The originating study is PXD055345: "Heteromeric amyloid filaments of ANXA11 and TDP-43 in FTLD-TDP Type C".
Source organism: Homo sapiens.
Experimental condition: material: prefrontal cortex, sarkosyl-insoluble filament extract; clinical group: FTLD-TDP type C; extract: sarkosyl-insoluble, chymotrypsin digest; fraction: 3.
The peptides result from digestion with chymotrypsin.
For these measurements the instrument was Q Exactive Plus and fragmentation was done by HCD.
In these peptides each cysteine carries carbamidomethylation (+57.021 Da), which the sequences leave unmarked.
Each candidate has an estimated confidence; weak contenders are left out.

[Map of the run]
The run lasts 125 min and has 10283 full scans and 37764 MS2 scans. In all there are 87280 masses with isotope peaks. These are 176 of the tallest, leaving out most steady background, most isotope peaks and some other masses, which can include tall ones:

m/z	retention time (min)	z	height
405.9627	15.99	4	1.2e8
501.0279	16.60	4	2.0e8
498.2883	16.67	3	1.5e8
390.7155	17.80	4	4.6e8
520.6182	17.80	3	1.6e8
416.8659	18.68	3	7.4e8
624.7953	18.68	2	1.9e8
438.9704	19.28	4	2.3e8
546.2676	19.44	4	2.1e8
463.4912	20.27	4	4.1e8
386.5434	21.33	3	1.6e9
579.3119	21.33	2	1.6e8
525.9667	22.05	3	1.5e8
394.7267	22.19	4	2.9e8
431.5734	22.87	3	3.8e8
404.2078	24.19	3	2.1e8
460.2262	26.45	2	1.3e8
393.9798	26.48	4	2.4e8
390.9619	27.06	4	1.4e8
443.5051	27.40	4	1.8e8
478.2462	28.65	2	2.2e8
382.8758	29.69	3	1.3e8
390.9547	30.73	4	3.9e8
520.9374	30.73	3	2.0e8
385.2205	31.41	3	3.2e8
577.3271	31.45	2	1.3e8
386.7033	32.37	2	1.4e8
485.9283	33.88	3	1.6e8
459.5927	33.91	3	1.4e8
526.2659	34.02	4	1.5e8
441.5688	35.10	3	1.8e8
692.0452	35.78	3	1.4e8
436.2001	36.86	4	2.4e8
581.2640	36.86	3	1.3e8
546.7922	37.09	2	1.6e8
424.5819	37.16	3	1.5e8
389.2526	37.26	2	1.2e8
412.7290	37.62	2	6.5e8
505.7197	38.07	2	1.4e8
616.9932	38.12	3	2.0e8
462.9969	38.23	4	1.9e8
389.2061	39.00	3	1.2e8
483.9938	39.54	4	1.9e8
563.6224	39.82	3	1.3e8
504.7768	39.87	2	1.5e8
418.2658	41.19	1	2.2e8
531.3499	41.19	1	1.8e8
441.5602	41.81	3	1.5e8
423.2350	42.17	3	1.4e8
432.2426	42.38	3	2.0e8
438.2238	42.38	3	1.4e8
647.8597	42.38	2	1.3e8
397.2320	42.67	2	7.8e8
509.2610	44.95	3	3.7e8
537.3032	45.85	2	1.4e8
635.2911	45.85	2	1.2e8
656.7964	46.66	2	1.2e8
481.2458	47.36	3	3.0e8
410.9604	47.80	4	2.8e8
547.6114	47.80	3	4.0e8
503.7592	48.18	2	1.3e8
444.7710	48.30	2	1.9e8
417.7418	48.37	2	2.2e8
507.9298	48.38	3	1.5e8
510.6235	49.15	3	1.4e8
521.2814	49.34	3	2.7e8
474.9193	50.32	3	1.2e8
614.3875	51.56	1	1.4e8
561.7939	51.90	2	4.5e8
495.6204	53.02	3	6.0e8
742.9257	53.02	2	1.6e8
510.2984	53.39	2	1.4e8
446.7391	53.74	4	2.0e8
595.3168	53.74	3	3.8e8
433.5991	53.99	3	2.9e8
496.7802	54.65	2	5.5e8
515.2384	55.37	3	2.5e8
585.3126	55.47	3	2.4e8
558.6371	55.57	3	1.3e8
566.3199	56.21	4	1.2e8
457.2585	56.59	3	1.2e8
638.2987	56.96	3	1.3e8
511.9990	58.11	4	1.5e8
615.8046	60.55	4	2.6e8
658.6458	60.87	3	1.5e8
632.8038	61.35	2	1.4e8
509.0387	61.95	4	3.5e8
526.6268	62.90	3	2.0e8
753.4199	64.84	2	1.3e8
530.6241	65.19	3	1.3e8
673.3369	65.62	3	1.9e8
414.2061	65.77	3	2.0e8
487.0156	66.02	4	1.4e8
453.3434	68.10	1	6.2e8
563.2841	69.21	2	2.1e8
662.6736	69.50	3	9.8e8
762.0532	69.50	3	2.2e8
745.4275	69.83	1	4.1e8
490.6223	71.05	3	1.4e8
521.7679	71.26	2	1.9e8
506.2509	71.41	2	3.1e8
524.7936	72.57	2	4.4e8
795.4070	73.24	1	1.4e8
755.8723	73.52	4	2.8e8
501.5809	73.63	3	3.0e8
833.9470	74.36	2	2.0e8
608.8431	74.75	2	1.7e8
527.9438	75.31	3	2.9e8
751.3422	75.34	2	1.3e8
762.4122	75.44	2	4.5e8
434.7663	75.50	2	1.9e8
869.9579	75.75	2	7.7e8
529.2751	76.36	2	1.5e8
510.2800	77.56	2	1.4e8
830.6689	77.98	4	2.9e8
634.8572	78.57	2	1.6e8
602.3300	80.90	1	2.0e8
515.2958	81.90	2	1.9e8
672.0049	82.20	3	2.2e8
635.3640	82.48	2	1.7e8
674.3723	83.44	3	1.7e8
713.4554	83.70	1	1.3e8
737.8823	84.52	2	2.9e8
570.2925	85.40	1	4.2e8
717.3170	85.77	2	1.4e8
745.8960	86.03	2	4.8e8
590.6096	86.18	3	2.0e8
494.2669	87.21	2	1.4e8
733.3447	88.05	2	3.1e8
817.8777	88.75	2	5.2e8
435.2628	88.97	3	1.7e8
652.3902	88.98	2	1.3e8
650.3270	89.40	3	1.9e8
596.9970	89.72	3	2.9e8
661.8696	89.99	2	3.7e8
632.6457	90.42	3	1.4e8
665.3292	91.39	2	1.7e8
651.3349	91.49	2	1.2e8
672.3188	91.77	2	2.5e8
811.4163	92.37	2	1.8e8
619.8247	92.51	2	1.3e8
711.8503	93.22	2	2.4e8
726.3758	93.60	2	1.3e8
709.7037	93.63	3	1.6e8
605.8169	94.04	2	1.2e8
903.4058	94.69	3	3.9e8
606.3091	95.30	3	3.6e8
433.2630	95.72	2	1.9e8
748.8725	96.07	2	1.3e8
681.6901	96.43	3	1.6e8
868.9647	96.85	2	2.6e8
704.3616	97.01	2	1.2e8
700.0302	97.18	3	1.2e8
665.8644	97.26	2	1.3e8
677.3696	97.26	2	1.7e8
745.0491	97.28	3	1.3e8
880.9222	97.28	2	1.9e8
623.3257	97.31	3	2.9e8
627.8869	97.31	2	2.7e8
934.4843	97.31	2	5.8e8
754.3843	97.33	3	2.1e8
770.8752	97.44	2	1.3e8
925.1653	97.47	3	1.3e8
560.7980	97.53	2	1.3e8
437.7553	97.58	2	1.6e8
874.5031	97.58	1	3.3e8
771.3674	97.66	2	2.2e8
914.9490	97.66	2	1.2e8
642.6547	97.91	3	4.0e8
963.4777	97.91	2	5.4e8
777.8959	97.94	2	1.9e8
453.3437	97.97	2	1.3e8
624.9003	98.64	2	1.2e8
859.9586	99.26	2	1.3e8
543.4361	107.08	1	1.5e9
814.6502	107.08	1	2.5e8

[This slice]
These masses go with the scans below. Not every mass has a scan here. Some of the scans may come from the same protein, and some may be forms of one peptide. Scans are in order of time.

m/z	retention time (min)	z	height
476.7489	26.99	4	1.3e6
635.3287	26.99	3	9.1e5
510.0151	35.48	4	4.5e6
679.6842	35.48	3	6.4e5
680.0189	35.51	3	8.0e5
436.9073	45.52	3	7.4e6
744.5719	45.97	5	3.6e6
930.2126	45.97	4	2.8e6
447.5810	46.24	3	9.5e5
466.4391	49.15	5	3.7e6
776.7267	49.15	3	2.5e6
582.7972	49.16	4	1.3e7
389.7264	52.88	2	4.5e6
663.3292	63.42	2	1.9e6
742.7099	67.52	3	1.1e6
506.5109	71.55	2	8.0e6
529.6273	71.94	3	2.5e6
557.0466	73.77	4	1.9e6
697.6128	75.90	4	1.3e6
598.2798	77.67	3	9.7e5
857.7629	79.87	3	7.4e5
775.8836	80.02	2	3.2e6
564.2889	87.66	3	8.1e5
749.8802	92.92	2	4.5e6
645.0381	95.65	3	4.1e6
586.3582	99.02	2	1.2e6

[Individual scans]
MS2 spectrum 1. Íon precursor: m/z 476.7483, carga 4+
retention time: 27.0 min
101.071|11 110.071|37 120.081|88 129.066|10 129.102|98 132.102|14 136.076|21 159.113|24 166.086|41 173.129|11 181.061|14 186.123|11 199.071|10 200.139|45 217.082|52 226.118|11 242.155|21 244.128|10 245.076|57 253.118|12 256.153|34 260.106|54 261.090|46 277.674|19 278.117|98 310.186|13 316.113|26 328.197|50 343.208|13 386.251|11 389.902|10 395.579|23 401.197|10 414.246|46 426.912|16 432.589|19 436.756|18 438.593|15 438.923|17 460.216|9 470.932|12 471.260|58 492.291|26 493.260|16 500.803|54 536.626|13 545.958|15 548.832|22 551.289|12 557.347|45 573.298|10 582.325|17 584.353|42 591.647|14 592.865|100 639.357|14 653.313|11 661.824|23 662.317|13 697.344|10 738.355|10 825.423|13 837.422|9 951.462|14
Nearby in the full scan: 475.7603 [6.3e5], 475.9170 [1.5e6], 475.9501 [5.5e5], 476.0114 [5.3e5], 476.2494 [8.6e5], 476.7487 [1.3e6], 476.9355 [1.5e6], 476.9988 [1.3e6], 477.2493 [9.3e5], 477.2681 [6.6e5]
Assignment: SVRAPAGADKNVNRSQSF
Match confidence: confident
Ions assigned:
y1: 166.086
y2: 253.118
y6: 738.355
y7: 837.422
y8: 951.462
y12++: 661.824
y13++: 697.344
y16+++: 573.298
b3: 343.208
b4: 414.246
b5++: 256.153
b7: 639.357
b9: 825.423
b16+++: 551.289
y12-NH3++: 653.313
a2: 159.113
a4: 386.251
internal PAG: 226.118
immonium Q: 101.071
immonium F: 120.081

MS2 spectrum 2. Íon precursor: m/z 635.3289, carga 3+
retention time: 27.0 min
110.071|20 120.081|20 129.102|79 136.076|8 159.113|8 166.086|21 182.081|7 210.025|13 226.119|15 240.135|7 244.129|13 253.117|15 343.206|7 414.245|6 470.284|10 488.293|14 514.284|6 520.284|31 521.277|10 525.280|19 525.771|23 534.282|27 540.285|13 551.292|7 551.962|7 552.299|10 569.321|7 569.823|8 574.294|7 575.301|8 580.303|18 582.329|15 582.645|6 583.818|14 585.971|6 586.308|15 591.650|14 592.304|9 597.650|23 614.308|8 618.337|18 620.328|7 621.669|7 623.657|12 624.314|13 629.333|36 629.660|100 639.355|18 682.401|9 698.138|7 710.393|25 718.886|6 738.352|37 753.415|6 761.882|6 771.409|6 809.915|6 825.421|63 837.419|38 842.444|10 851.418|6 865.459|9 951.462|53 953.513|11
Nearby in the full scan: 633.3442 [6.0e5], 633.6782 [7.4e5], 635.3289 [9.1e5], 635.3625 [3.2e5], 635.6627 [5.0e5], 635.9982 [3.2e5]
Same neutral mass as scan 1, at another charge and at about the same time. The peaks in common include that scan's b4, b7, b9, y1, y2, y6, y7 and y8.
Assignment: SVRAPAGADKNVNRSQSF
Match confidence: confident
Ions assigned:
y1: 166.086
y2: 253.117
y5: 624.314
y6: 738.352
y7: 837.419
y8: 951.462
y9++: 540.285
b3: 343.206
b4: 414.245
b6: 582.329
b7: 639.355
b8: 710.393
b9: 825.421
b10: 953.513
b11++: 534.282
b12++: 583.818
b14++: 718.886
b11-H2O++: 525.280
b11-NH3++: 525.771
b12-NH3++: 575.301
a2: 159.113
a8: 682.401
internal PAG: 226.119
internal APA: 240.135
internal DK: 244.129
immonium F: 120.081

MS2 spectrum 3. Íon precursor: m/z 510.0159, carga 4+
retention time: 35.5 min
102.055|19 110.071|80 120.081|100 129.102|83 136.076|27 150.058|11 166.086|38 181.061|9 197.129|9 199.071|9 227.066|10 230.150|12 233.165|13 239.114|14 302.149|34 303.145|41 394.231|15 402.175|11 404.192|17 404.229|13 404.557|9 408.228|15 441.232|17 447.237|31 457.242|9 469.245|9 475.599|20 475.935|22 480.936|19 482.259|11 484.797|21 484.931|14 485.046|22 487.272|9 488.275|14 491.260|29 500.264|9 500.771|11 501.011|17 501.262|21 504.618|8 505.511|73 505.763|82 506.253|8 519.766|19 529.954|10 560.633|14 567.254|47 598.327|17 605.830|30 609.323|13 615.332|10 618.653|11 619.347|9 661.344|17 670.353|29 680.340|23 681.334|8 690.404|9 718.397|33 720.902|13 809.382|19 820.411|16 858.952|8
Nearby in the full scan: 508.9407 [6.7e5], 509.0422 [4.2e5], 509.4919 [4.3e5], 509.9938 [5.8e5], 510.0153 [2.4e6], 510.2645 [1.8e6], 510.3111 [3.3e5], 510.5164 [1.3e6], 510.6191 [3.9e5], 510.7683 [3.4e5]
Assignment: EDLNKRKDTKEIYTHF
Match confidence: confident
Ions assigned:
y1: 166.086
y2: 303.145
y3: 404.192
y4: 567.254
y5: 680.340
y6: 809.382
y7++: 469.245
y8++: 519.766
y13+++: 560.633
y14+++: 598.327
b8++: 500.264
b2-H2O: 227.066
b8-H2O++: 491.260
b10-H2O++: 605.830
b11-H2O++: 670.353
b14-H2O++: 858.952
a1: 102.055
p-H2O++++: 505.511
p-NH3++++: 505.763
internal TK: 230.150
internal TH: 239.114
internal YTH: 402.175
immonium H: 110.071
immonium F: 120.081
immonium Y: 136.076

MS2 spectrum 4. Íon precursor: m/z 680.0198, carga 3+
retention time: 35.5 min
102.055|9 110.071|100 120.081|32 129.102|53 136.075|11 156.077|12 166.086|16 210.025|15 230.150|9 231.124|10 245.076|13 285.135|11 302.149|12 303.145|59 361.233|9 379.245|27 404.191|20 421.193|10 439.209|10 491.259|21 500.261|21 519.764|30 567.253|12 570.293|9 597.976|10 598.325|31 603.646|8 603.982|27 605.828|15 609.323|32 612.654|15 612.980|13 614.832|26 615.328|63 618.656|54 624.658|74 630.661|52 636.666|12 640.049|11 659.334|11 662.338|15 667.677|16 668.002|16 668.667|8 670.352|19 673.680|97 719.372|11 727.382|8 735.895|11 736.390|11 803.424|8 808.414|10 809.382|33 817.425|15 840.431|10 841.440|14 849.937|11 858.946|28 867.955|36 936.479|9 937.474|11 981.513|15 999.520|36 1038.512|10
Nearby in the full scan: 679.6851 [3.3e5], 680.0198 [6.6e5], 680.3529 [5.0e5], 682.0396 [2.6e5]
Assignment: EDLNKRKDTKEIYTHF selected as M+1
Match confidence: confident
Ions assigned:
y1: 166.086
y2: 303.145
y3: 404.191
y4: 567.253
y6: 809.382
y7: 937.474
y8: 1038.512
y8++: 519.764
y11++: 719.372
y13++: 840.431
y14+++: 598.325
y15+++: 636.666
b2: 245.076
b8: 999.520
b8++: 500.261
b10++: 614.832
b12++: 735.895
b13++: 817.425
b14++: 867.955
b15++: 936.479
y2-H2O: 285.135
b8-H2O: 981.513
b8-H2O++: 491.259
b10-H2O++: 605.828
b11-H2O++: 670.352
b12-NH3++: 727.382
b13-H2O++: 808.414
b14-H2O++: 858.946
a1: 102.055
p-H2O+++: 673.680
internal TK: 230.150
immonium H: 110.071
immonium F: 120.081
immonium Y: 136.075
b10++ M+1: 615.328
b12++ M+1: 736.390

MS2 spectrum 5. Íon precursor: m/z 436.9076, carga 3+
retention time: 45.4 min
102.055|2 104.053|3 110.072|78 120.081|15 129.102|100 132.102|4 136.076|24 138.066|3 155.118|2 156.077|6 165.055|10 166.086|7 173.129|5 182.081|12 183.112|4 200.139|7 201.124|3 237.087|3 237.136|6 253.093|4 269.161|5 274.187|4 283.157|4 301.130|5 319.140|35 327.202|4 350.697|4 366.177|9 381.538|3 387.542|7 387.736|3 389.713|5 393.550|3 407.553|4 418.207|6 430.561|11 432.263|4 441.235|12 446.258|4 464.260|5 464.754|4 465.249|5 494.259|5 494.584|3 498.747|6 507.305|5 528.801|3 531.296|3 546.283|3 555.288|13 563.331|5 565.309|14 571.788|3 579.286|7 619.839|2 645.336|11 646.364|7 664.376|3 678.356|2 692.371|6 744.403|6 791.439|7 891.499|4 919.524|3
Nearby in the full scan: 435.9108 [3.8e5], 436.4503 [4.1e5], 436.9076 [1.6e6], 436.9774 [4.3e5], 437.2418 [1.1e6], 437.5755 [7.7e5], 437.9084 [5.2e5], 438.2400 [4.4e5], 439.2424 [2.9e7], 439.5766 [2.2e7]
Assignment: AKLDHVNIVHY
Match confidence: confident
Ions assigned:
y1: 182.081
y2: 319.140
y3: 418.207
y4: 531.296
y5: 645.336
y6: 744.403
y7++: 441.235
y8++: 498.747
y9++: 555.288
b2: 200.139
b5: 565.309
b5++: 283.157
b6: 664.376
b7++: 389.713
b8: 891.499
b8++: 446.258
y2-H2O: 301.130
y9-H2O++: 546.283
b2-NH3: 183.112
b6-H2O: 646.364
internal HV: 237.136
internal DH: 253.093
internal VNI: 327.202
internal LDH: 366.177
internal HVNI: 464.260
immonium H: 110.072
immonium Y: 136.076

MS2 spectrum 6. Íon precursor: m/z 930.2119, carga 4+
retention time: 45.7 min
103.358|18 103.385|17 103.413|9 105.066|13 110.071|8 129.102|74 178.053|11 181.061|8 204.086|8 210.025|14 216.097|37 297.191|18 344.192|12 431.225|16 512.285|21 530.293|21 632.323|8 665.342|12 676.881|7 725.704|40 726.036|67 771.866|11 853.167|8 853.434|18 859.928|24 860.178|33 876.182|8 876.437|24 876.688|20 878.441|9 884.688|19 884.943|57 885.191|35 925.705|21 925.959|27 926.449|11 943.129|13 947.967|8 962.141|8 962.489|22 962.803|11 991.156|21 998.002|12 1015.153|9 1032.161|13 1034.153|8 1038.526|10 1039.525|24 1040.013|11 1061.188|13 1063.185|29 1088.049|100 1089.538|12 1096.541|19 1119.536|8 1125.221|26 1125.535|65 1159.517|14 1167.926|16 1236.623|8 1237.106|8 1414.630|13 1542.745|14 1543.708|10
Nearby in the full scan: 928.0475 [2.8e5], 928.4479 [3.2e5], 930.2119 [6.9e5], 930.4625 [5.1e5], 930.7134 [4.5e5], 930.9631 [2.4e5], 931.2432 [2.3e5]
Assignment: SQKSVSESGPGDSPAKPPEGSAGVARSQPPVAHAGQVY selected as M+1
Match confidence: probable
Ions assigned:
y10: 1038.526
y21++: 1039.525
y22++: 1088.049
y22+++: 725.704
y26+++: 853.434
y29+++: 943.129
y30+++: 962.141
y31+++: 991.156
y33+++: 1063.185
y35+++: 1125.221
y36+++: 1167.926
b2: 216.097
b3: 344.192
b4: 431.225
b5: 530.293
b12: 1159.517
b15: 1414.630
b16: 1542.745
b16++: 771.866
y12-NH3: 1236.623
b5-H2O: 512.285
b18-H2O++: 859.928
p-NH3++++: 925.705
internal PAK: 297.191
immonium H: 110.071
y22+++ M+1: 726.036
p-NH3++++ M+1: 925.959

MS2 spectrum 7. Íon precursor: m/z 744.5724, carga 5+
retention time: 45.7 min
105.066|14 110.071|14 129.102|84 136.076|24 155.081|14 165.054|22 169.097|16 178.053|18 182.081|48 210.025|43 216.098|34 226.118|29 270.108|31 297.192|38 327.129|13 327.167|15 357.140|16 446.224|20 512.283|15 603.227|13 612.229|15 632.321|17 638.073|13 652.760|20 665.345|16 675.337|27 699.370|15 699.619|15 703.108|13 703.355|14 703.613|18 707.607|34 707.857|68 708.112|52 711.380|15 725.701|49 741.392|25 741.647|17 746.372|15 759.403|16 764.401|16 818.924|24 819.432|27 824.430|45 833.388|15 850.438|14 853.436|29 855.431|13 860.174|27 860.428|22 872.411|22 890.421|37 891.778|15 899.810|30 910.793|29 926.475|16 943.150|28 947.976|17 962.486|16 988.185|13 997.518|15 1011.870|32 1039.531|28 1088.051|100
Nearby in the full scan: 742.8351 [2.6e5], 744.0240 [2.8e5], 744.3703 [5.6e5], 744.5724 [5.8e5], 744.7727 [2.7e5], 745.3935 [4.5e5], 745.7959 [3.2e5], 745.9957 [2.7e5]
Assignment: SQKSVSESGPGDSPAKPPEGSAGVARSQPPVAHAGQVY selected as M+2
Match confidence: probable
Ions assigned:
y1: 182.081
y16++: 818.924
y19++: 926.475
y21++: 1039.531
y22++: 1088.051
y22+++: 725.701
y25+++: 824.430
y26+++: 853.436
y27+++: 891.778
y28+++: 910.793
y29+++: 943.150
b2: 216.098
b7: 746.372
b8: 833.388
b9: 890.421
b3-NH3: 327.167
b5-H2O: 512.283
b9-H2O: 872.411
internal PGD: 270.108
internal PAK: 297.192
internal GPGD: 327.129
internal PGDS: 357.140
immonium H: 110.071
immonium Y: 136.076
y16++ M+1: 819.432

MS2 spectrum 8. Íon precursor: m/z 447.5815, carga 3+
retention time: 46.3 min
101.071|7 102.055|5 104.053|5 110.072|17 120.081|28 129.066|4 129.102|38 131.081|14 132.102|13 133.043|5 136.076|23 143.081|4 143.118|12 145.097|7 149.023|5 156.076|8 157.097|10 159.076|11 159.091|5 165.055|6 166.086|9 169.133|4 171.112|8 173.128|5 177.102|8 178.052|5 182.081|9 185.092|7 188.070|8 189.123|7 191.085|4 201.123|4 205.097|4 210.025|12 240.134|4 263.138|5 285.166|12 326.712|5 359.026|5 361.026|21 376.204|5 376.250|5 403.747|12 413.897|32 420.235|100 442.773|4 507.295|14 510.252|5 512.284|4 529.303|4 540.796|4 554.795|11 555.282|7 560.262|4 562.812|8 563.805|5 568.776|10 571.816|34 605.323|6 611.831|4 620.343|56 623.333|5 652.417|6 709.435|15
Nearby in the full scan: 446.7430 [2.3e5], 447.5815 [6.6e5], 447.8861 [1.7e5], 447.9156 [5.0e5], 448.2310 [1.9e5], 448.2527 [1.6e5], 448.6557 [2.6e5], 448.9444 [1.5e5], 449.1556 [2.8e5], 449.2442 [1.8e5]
Assignment: TPEERAARAGLGL
Match confidence: confident
Ions assigned:
y1: 132.102
y2: 189.123
y9++: 442.773
y10++: 507.295
y11++: 571.816
y12++: 620.343
y12+++: 413.897
b12++: 605.323
y11-H2O++: 562.812
y12-NH3++: 611.831
a2: 171.112
internal RAG: 285.166
immonium E: 102.055

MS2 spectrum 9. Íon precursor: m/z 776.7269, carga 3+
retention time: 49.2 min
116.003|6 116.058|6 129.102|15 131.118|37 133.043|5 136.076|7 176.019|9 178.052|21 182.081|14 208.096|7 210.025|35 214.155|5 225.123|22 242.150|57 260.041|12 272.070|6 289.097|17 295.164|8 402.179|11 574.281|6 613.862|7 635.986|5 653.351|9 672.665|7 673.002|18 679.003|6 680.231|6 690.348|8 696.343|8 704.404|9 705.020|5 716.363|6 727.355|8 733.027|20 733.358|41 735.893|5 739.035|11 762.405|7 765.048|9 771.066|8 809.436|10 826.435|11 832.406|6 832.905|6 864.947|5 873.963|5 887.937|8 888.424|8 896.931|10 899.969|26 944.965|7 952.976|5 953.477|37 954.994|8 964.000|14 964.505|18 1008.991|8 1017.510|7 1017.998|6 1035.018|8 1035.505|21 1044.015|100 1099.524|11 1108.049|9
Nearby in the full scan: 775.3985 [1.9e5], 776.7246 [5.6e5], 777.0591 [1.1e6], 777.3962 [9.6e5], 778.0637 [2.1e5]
Assignment: IQCQFEDLNKRKDTKEIY
Match confidence: confident
Ions assigned:
y1: 182.081
y2: 295.164
y5: 653.351
y11++: 704.404
y13++: 826.435
y14++: 899.969
y15++: 964.000
y16++: 1044.015
y16+++: 696.343
y17++: 1108.049
y17+++: 739.035
b2: 242.150
b3: 402.179
b15++: 952.976
b16++: 1017.510
y15-H2O++: 954.994
y16-H2O++: 1035.018
y16-NH3++: 1035.505
y17-NH3++: 1099.524
b2-NH3: 225.123
b16-NH3++: 1008.991
a2: 214.155
internal QC: 289.097
immonium C(cam): 133.043
immonium Y: 136.076
y15++ M+1: 964.505

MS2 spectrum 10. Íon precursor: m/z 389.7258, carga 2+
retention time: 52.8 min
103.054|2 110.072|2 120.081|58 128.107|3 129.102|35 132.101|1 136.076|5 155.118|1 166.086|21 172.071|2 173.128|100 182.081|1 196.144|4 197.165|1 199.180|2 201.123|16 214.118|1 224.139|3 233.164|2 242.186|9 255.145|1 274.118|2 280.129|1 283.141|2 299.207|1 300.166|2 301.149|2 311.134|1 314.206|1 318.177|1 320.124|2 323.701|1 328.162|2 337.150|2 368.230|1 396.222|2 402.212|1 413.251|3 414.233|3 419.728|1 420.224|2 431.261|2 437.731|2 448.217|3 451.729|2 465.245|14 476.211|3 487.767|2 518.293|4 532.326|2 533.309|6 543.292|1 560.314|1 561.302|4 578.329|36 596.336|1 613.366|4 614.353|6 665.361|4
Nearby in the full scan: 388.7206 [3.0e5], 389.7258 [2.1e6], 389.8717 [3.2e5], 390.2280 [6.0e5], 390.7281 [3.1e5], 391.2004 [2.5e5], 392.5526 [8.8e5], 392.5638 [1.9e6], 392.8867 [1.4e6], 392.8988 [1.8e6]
Assignment: SLIKGNF
Match confidence: confident
Ions assigned:
y1: 166.086
y2: 280.129
y3: 337.150
y4: 465.245
y5: 578.329
b2: 201.123
b3: 314.206
b6: 613.366
y3-NH3: 320.124
y4-NH3: 448.217
y5-NH3: 561.302
b6-NH3: 596.336
a2: 173.128
internal GN: 172.071
internal IK: 242.186
internal IKG: 299.207
internal KGN: 300.166
internal IKGN: 413.251
immonium F: 120.081

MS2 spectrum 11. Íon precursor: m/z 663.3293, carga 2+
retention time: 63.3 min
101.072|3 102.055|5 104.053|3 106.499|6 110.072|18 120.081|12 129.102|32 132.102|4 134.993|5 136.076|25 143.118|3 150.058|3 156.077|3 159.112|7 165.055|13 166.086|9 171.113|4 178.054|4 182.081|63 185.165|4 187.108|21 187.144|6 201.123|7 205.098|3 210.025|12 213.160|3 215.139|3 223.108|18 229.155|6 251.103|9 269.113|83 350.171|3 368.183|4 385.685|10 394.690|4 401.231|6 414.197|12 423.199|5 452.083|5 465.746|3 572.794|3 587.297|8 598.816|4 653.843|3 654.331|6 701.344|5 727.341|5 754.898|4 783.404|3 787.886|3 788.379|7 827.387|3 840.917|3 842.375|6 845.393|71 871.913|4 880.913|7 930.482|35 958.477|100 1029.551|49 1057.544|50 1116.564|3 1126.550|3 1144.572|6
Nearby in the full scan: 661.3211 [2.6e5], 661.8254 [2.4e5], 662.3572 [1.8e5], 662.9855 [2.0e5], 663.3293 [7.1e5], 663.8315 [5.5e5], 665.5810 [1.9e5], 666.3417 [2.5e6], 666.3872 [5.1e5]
Assignment: RMIGENSGLVSY
Match confidence: confident
Ions assigned:
y1: 182.081
y2: 269.113
y3: 368.183
b3: 401.231
b5: 587.297
b6: 701.344
b7: 788.379
b7++: 394.690
b8: 845.393
b8++: 423.199
b9: 958.477
b10: 1057.544
b11: 1144.572
b11++: 572.794
y2-H2O: 251.103
y3-H2O: 350.171
b7-H2O++: 385.685
b8-H2O: 827.387
b8-H2O++: 414.197
a9: 930.482
a10: 1029.551
p-H2O++: 654.331
internal IG-CO: 143.118
internal VS-CO: 159.112
internal IG: 171.113
internal LV-CO: 185.165
internal VS: 187.108
internal LV: 213.160
immonium E: 102.055
immonium M: 104.053
immonium Y: 136.076

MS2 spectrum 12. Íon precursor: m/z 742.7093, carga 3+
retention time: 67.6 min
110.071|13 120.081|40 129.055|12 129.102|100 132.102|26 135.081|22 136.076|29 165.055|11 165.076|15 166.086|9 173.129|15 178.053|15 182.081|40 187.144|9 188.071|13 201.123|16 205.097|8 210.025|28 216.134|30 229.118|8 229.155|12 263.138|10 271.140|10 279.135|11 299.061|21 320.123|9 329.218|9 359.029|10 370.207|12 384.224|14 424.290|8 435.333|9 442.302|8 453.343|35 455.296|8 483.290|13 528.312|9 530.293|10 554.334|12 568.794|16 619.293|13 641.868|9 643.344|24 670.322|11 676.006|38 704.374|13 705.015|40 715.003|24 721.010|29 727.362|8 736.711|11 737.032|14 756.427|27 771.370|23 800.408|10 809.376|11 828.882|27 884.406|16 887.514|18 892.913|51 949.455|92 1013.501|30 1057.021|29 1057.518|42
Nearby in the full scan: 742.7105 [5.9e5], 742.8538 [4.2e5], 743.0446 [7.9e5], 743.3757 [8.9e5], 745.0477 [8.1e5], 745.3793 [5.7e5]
Assignment: ISKLQDEFENRTRNVDVY
Match confidence: probable
Ions assigned:
y1: 182.081
y9++: 568.794
y12++: 771.370
y13++: 828.882
y14++: 892.913
y15++: 949.455
y16++: 1013.501
y16+++: 676.006
y17++: 1057.021
y17+++: 705.015
b2: 201.123
b3: 329.218
b4: 442.302
y2-H2O: 263.138
y14-NH3++: 884.406
b4-H2O: 424.290
b13-H2O++: 800.408
a2: 173.129
p-H2O+++: 736.711
p-NH3+++: 737.032
immonium F: 120.081
immonium Y: 136.076
y17++ M+1: 1057.518

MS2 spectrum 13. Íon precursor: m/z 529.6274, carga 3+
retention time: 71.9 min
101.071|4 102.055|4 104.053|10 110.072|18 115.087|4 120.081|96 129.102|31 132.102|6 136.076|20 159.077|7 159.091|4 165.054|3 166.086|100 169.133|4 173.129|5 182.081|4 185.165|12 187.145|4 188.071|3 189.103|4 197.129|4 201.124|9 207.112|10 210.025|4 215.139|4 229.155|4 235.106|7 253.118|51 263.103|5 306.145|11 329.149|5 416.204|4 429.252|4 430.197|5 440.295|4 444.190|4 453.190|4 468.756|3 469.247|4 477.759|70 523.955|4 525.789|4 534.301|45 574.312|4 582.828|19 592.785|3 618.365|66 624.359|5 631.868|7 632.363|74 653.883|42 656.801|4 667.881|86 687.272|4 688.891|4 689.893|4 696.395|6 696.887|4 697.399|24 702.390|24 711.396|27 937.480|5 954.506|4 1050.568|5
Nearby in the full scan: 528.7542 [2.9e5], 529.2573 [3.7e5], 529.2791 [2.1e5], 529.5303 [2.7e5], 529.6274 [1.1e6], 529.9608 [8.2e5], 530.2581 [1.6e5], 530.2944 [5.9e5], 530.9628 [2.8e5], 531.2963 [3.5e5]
Assignment: VERLRQGDLPVASF
Match confidence: probable
Ions assigned:
y1: 166.086
y2: 253.118
b8: 954.506
b8++: 477.759
b9++: 534.301
b10++: 582.828
b11++: 632.363
b12++: 667.881
b13++: 711.396
y2-H2O: 235.106
y3-H2O: 306.145
b8-NH3: 937.480
b8-H2O++: 468.756
b8-NH3++: 469.247
b9-NH3: 1050.568
b9-NH3++: 525.789
b10-NH3++: 574.312
b13-H2O++: 702.390
a2: 201.124
p-NH3+++: 523.955
internal AS: 159.077
internal PV-CO: 169.133
internal PV: 197.129
immonium Q: 101.071
immonium E: 102.055
immonium F: 120.081

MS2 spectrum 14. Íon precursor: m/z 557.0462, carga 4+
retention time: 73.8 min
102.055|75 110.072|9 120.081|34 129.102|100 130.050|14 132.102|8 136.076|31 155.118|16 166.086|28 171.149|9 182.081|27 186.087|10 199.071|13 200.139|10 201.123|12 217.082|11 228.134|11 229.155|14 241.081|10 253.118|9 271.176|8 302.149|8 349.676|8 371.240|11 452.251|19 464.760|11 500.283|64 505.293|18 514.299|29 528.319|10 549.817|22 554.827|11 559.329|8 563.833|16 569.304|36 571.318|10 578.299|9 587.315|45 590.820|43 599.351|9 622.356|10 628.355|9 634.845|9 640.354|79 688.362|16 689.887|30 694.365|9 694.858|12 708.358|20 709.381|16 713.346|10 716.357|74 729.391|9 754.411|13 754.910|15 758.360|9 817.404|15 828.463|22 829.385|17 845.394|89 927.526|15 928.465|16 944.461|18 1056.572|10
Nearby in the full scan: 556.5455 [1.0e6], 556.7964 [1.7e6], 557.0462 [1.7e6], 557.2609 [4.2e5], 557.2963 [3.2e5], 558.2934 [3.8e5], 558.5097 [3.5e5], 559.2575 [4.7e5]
Assignment: RITESEEVVSREVSGIKAAY selected as M+2
Match confidence: confident
Ions assigned:
y1: 182.081
y2: 253.118
y4: 452.251
y6: 622.356
y7: 709.381
y11++: 590.820
y12++: 640.354
y13++: 689.887
y14++: 754.411
b3: 371.240
b4: 500.283
b5: 587.315
b6: 716.357
b7: 845.394
b8: 944.461
b12++: 708.358
b5-H2O: 569.304
b6-H2O++: 349.676
a6: 688.362
a7: 817.404
internal ES-H2O: 199.071
internal KA: 200.139
internal ES: 217.082
internal KAA: 271.176
immonium E: 102.055
immonium Y: 136.076
y14++ M+1: 754.910

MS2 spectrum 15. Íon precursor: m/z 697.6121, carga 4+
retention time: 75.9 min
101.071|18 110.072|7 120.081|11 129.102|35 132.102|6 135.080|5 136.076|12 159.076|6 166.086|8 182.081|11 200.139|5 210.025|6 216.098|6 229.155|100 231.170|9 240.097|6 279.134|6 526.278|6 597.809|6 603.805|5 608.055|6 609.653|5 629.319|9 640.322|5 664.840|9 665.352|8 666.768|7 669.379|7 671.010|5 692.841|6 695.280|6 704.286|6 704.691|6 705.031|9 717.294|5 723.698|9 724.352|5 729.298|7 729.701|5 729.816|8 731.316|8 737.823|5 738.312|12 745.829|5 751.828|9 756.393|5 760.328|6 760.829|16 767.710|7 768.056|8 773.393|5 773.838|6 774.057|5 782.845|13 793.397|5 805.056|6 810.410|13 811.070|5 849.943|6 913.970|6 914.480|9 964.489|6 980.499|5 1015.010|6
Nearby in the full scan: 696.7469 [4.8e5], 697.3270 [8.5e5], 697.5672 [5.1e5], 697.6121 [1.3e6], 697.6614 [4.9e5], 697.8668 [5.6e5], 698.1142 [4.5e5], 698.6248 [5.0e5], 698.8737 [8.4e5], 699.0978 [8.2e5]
Assignment: ACRDVEKGELVAKEIQTTTGNQQVL
Match confidence: confident
Ions assigned:
y1: 132.102
y2: 231.170
b6: 731.316
b11++: 629.319
b12++: 664.840
b14++: 793.397
b15++: 849.943
b16++: 913.970
b16+++: 609.653
b17++: 964.489
b18++: 1015.010
b20+++: 729.701
b21+++: 767.710
b22+++: 810.410
immonium Q: 101.071

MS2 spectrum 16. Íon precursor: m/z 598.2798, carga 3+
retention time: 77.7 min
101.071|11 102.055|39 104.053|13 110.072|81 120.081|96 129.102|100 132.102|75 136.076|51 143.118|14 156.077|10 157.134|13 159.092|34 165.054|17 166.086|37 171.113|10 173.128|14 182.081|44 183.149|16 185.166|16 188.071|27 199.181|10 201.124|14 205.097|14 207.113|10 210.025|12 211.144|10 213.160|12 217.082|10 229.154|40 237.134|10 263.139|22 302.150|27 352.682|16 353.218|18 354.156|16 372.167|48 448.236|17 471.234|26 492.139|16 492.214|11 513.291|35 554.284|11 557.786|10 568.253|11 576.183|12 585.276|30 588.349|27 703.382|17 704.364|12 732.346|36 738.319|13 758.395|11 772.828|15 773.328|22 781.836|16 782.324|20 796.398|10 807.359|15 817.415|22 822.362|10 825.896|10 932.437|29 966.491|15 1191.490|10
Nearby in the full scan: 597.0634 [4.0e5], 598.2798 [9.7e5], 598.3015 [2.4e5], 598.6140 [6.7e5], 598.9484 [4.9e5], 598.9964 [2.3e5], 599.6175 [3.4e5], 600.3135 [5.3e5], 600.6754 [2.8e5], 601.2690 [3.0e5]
Assignment: SFHVNFEDNDNRSVL
Match confidence: confident
Ions assigned:
y1: 132.102
y5: 588.349
y6: 703.382
y7: 817.415
y8: 932.437
b3: 372.167
b4: 471.234
b5: 585.276
b6: 732.346
b12++: 738.319
b13++: 781.836
y2-H2O: 213.160
b3-H2O: 354.156
b5-NH3: 568.253
b13-H2O++: 772.828
b13-NH3++: 773.328
b14-H2O++: 822.362
a2: 207.113
internal HV: 237.134
immonium E: 102.055
immonium H: 110.072
immonium F: 120.081

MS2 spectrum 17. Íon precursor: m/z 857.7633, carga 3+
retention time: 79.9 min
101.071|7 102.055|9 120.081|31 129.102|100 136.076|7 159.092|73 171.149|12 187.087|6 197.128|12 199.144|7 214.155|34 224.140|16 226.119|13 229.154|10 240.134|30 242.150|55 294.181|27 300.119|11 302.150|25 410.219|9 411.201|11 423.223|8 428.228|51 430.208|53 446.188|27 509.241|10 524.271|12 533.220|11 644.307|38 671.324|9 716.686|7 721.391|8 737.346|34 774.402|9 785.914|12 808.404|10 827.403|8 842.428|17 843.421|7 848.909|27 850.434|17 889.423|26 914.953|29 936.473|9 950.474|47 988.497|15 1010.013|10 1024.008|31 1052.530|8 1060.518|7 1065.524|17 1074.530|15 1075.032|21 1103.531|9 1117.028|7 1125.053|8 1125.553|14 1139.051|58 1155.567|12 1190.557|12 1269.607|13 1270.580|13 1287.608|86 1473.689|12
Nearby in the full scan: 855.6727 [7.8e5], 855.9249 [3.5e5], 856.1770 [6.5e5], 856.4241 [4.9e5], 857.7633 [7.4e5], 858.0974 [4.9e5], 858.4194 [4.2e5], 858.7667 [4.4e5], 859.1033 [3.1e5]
Assignment: TGIRPARVVSSTSEEEEAFTEKF selected as M+1
Match confidence: probable
Ions assigned:
y2: 294.181
y3: 423.223
y4: 524.271
b14++: 721.391
b15++: 785.914
b16++: 850.434
b17++: 914.953
b18++: 950.474
b19++: 1024.008
b20++: 1074.530
b21++: 1139.051
b20-H2O++: 1065.524
immonium E: 102.055
immonium F: 120.081
b20++ M+1: 1075.032

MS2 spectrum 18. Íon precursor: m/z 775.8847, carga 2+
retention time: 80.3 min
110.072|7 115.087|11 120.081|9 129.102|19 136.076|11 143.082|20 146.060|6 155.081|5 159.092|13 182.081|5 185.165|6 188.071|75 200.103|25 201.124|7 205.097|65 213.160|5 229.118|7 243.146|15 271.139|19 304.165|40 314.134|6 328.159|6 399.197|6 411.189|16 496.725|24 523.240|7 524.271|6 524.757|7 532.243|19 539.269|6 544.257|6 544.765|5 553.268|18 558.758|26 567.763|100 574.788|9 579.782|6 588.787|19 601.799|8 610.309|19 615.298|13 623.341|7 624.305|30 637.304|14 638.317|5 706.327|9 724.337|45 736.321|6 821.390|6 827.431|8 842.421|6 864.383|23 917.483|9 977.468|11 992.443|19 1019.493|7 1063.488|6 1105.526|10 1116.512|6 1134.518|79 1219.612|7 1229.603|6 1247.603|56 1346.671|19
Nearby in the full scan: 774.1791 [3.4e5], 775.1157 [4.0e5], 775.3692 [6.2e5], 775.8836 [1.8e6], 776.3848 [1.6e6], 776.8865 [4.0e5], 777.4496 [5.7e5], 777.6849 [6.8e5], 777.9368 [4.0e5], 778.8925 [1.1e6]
Assignment: AAGAGATHSPPTDLVW
Match confidence: confident
Ions assigned:
y1: 205.097
y2: 304.165
y7: 827.431
b2: 143.082
b3: 200.103
b4: 271.139
b5: 328.159
b6: 399.197
b8: 637.304
b9: 724.337
b10: 821.390
b12: 1019.493
b13: 1134.518
b13++: 567.763
b14: 1247.603
b14++: 624.305
b15: 1346.671
b9-H2O: 706.327
b13-H2O: 1116.512
b13-H2O++: 558.758
b14-H2O++: 615.298
a2: 115.087
a4: 243.146
a14: 1219.612
internal LV-CO: 185.165
internal DL-CO: 201.124
internal LV: 213.160
internal DL: 229.118
internal PTD: 314.134
internal PPTD: 411.189
internal PPTDL: 524.271
internal PPTDLV: 623.341
immonium H: 110.072
immonium W: 159.092

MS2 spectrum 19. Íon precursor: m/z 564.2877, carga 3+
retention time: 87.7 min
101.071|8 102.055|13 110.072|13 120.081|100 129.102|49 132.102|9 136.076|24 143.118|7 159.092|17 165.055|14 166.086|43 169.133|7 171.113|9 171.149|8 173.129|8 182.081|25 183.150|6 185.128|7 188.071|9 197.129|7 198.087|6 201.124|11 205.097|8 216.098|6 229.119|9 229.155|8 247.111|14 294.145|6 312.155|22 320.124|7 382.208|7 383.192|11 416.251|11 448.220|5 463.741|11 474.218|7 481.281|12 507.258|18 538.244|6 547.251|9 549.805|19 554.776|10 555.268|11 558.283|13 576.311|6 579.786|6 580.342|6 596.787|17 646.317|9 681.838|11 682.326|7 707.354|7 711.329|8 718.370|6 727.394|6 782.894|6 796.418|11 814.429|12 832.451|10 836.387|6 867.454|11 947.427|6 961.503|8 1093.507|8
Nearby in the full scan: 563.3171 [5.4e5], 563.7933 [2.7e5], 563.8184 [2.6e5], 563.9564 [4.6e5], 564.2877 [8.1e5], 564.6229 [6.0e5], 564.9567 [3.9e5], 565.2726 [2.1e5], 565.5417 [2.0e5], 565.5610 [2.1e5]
Assignment: QSLAVVEQEMKKDW
Match confidence: confident
Ions assigned:
y1: 205.097
y2: 320.124
y3: 448.220
y4: 576.311
y5: 707.354
y6: 836.387
y8: 1093.507
y8++: 547.251
y9++: 596.787
y10++: 646.317
y11++: 681.838
b2: 216.098
b7: 727.394
y7-NH3: 947.427
y7-NH3++: 474.218
y8-H2O++: 538.244
b2-H2O: 198.087
b3-NH3: 312.155
b4-H2O: 382.208
b4-NH3: 383.192
b5-H2O: 481.281
b6-H2O: 580.342
a1: 101.071
p-H2O+++: 558.283
immonium E: 102.055
immonium W: 159.092

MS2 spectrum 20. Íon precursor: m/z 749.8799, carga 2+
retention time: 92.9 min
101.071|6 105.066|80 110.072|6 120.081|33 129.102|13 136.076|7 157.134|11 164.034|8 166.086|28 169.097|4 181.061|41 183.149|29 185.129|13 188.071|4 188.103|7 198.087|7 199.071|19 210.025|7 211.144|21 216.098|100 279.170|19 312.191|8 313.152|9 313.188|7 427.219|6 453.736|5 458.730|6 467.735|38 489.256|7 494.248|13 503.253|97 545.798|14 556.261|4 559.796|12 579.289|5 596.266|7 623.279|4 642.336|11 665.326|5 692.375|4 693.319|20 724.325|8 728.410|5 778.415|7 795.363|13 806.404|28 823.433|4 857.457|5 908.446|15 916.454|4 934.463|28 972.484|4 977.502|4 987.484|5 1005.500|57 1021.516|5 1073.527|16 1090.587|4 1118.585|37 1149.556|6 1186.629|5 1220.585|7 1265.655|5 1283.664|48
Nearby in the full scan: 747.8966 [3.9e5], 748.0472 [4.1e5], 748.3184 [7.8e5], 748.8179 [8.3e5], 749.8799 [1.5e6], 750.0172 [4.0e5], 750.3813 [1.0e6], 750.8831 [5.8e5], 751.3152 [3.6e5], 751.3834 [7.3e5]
Assignment: SQPLTDEHLQALF
Match confidence: confident
Ions assigned:
y1: 166.086
y2: 279.170
y6: 728.410
y7: 857.457
y8: 972.484
y9: 1073.527
y11: 1283.664
y11++: 642.336
b2: 216.098
b3: 313.152
b10: 1149.556
b11: 1220.585
y11-H2O: 1265.655
b2-H2O: 198.087
b2-NH3: 199.071
a2: 188.103
internal PLT: 312.191
internal LQA: 313.188
internal PLTD: 427.219
internal PLTDE: 556.261
internal PLTDEH: 693.319
immonium Q: 101.071
immonium H: 110.072
immonium F: 120.081

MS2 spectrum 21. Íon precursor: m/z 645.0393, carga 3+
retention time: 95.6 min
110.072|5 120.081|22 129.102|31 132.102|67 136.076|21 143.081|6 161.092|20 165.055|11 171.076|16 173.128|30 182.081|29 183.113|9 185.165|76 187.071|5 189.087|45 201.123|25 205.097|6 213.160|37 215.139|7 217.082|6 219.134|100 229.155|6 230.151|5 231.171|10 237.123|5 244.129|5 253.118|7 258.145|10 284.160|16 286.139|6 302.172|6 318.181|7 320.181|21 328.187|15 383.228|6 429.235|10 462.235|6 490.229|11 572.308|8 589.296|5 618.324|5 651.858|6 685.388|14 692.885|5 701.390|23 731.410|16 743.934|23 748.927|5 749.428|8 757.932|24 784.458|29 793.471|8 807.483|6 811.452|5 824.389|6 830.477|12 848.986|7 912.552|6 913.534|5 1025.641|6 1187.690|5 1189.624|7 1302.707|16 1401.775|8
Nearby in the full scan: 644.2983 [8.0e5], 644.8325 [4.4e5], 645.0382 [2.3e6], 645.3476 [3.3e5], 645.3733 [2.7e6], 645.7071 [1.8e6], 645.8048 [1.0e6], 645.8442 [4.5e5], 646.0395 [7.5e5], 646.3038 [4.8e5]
Assignment: LVDTKQVKIGDFGLVTSL
Match confidence: confident
Ions assigned:
y1: 132.102
y2: 219.134
y3: 320.181
b2: 213.160
b3: 328.187
b4: 429.235
b6: 685.388
b7: 784.458
b8: 912.552
b9: 1025.641
b13: 1401.775
b13++: 701.390
b14++: 757.932
y2-H2O: 201.123
y3-H2O: 302.172
y14-H2O++: 743.934
b14-H2O++: 748.927
b16-H2O++: 848.986
a2: 185.165
internal TS-CO: 161.092
internal TS-H2O: 171.076
internal TS: 189.087
internal FG: 205.097
internal DT: 217.082
internal TK: 230.151
internal IGD: 286.139
internal FGL: 318.181
immonium F: 120.081
b14-H2O++ M+1: 749.428

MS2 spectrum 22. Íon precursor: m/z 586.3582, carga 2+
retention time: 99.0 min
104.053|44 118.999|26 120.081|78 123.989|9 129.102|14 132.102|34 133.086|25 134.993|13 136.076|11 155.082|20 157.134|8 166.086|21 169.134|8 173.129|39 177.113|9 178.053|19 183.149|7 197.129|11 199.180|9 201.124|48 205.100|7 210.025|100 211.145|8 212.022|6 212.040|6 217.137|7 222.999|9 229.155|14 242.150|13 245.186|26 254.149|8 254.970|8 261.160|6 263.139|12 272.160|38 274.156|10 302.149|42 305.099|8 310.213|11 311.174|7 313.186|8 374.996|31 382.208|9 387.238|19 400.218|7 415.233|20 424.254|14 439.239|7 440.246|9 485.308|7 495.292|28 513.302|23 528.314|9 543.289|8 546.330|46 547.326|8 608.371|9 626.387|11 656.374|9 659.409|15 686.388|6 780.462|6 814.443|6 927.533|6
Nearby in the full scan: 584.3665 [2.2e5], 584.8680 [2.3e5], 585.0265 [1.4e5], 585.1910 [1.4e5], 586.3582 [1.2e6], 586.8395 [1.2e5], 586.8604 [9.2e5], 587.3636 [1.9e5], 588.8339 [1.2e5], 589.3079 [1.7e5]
Assignment: ALGTGIIVMALL
Match confidence: probable
Ions assigned:
y1: 132.102
y2: 245.186
y5: 546.330
y6: 659.409
b3: 242.150
b5: 400.218
b6: 513.302
b7: 626.387
b10: 927.533
b5-H2O: 382.208
b6-H2O: 495.292
b7-H2O: 608.371
a2: 157.134
a6: 485.308
internal LGT-H2O: 254.149
internal LGT: 272.160
immonium M: 104.053

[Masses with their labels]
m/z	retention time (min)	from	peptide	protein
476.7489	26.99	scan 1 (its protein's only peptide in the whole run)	SVRAPAGADKNVNRSQSF	CASKIN1 (rests on one peptide)
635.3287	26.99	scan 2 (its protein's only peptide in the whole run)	SVRAPAGADKNVNRSQSF	CASKIN1 (rests on one peptide)
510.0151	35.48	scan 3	EDLNKRKDTKEIYTHF	GNAI1 (or a close relative)
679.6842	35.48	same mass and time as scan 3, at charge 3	EDLNKRKDTKEIYTHF	GNAI1 (or a close relative)
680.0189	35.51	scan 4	EDLNKRKDTKEIYTHF selected as M+1	GNAI1 (or a close relative)
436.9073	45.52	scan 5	AKLDHVNIVHY	EIF2AK2
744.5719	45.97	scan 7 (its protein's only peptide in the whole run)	SQKSVSESGPGDSPAKPPEGSAGVARSQPPVAHAGQVY selected as M+2	CASKIN1 (rests on one peptide)
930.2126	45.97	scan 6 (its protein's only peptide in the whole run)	SQKSVSESGPGDSPAKPPEGSAGVARSQPPVAHAGQVY selected as M+1	CASKIN1 (rests on one peptide)
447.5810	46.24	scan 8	TPEERAARAGLGL	EPM2AIP1
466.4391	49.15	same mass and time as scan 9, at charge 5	IQCQFEDLNKRKDTKEIY	GNAI1
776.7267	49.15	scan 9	IQCQFEDLNKRKDTKEIY	GNAI1
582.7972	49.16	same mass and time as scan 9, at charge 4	IQCQFEDLNKRKDTKEIY	GNAI1
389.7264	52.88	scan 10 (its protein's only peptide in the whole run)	SLIKGNF	S100A8 (rests on one peptide)
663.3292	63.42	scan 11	RMIGENSGLVSY	EPM2AIP1
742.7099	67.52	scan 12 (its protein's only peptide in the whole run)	ISKLQDEFENRTRNVDVY	EIF4G2 (rests on one peptide)
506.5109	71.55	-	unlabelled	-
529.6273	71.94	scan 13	VERLRQGDLPVASF	EPM2AIP1
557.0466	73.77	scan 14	RITESEEVVSREVSGIKAAY selected as M+2	LMNA
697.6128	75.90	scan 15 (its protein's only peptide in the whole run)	ACRDVEKGELVAKEIQTTTGNQQVL	RDH11 (rests on one peptide)
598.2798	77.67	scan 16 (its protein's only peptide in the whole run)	SFHVNFEDNDNRSVL	CA1 (rests on one peptide)
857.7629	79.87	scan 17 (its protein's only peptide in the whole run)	TGIRPARVVSSTSEEEEAFTEKF selected as M+1	OXR1 (rests on one peptide)
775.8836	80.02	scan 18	AAGAGATHSPPTDLVW	LMNA
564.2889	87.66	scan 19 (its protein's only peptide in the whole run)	QSLAVVEQEMKKDW	PSMD6 (rests on one peptide)
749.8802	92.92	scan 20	SQPLTDEHLQALF	EPM2AIP1
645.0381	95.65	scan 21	LVDTKQVKIGDFGLVTSL	EIF2AK2
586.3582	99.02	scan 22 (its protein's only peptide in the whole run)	ALGTGIIVMALL	TM9SF1 (rests on one peptide)

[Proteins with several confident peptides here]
- Scans 1, 2, 6 and 7: 2 peptides of Caskin-1 (CASKIN1, Q8WXD9). These scans cover residues 420-457 and 919-936 of its 1431 residues.
- Scans 3, 4 and 9: 2 peptides of Guanine nucleotide-binding protein G(i) subunit alpha-1 (GNAI1, P63096). These scans cover residues 303-323 of its 354 residues. 1 of the peptides could also come from a close relative.
- Scans 5 and 21: 2 peptides of Interferon-induced, double-stranded RNA-activated protein kinase (EIF2AK2, P19525). These scans cover residues 313-323 and 422-439 of its 551 residues.
- Scans 8, 11, 13 and 20: 4 peptides of EPM2A-interacting protein 1 (EPM2AIP1, Q7L775). These scans cover residues 78-104, 251-262 and 572-584 of its 607 residues.
- Scans 14 and 18: 2 peptides of Prelamin-A/C (LMNA, P02545). These scans cover residues 62-81 and 499-514 of its 664 residues.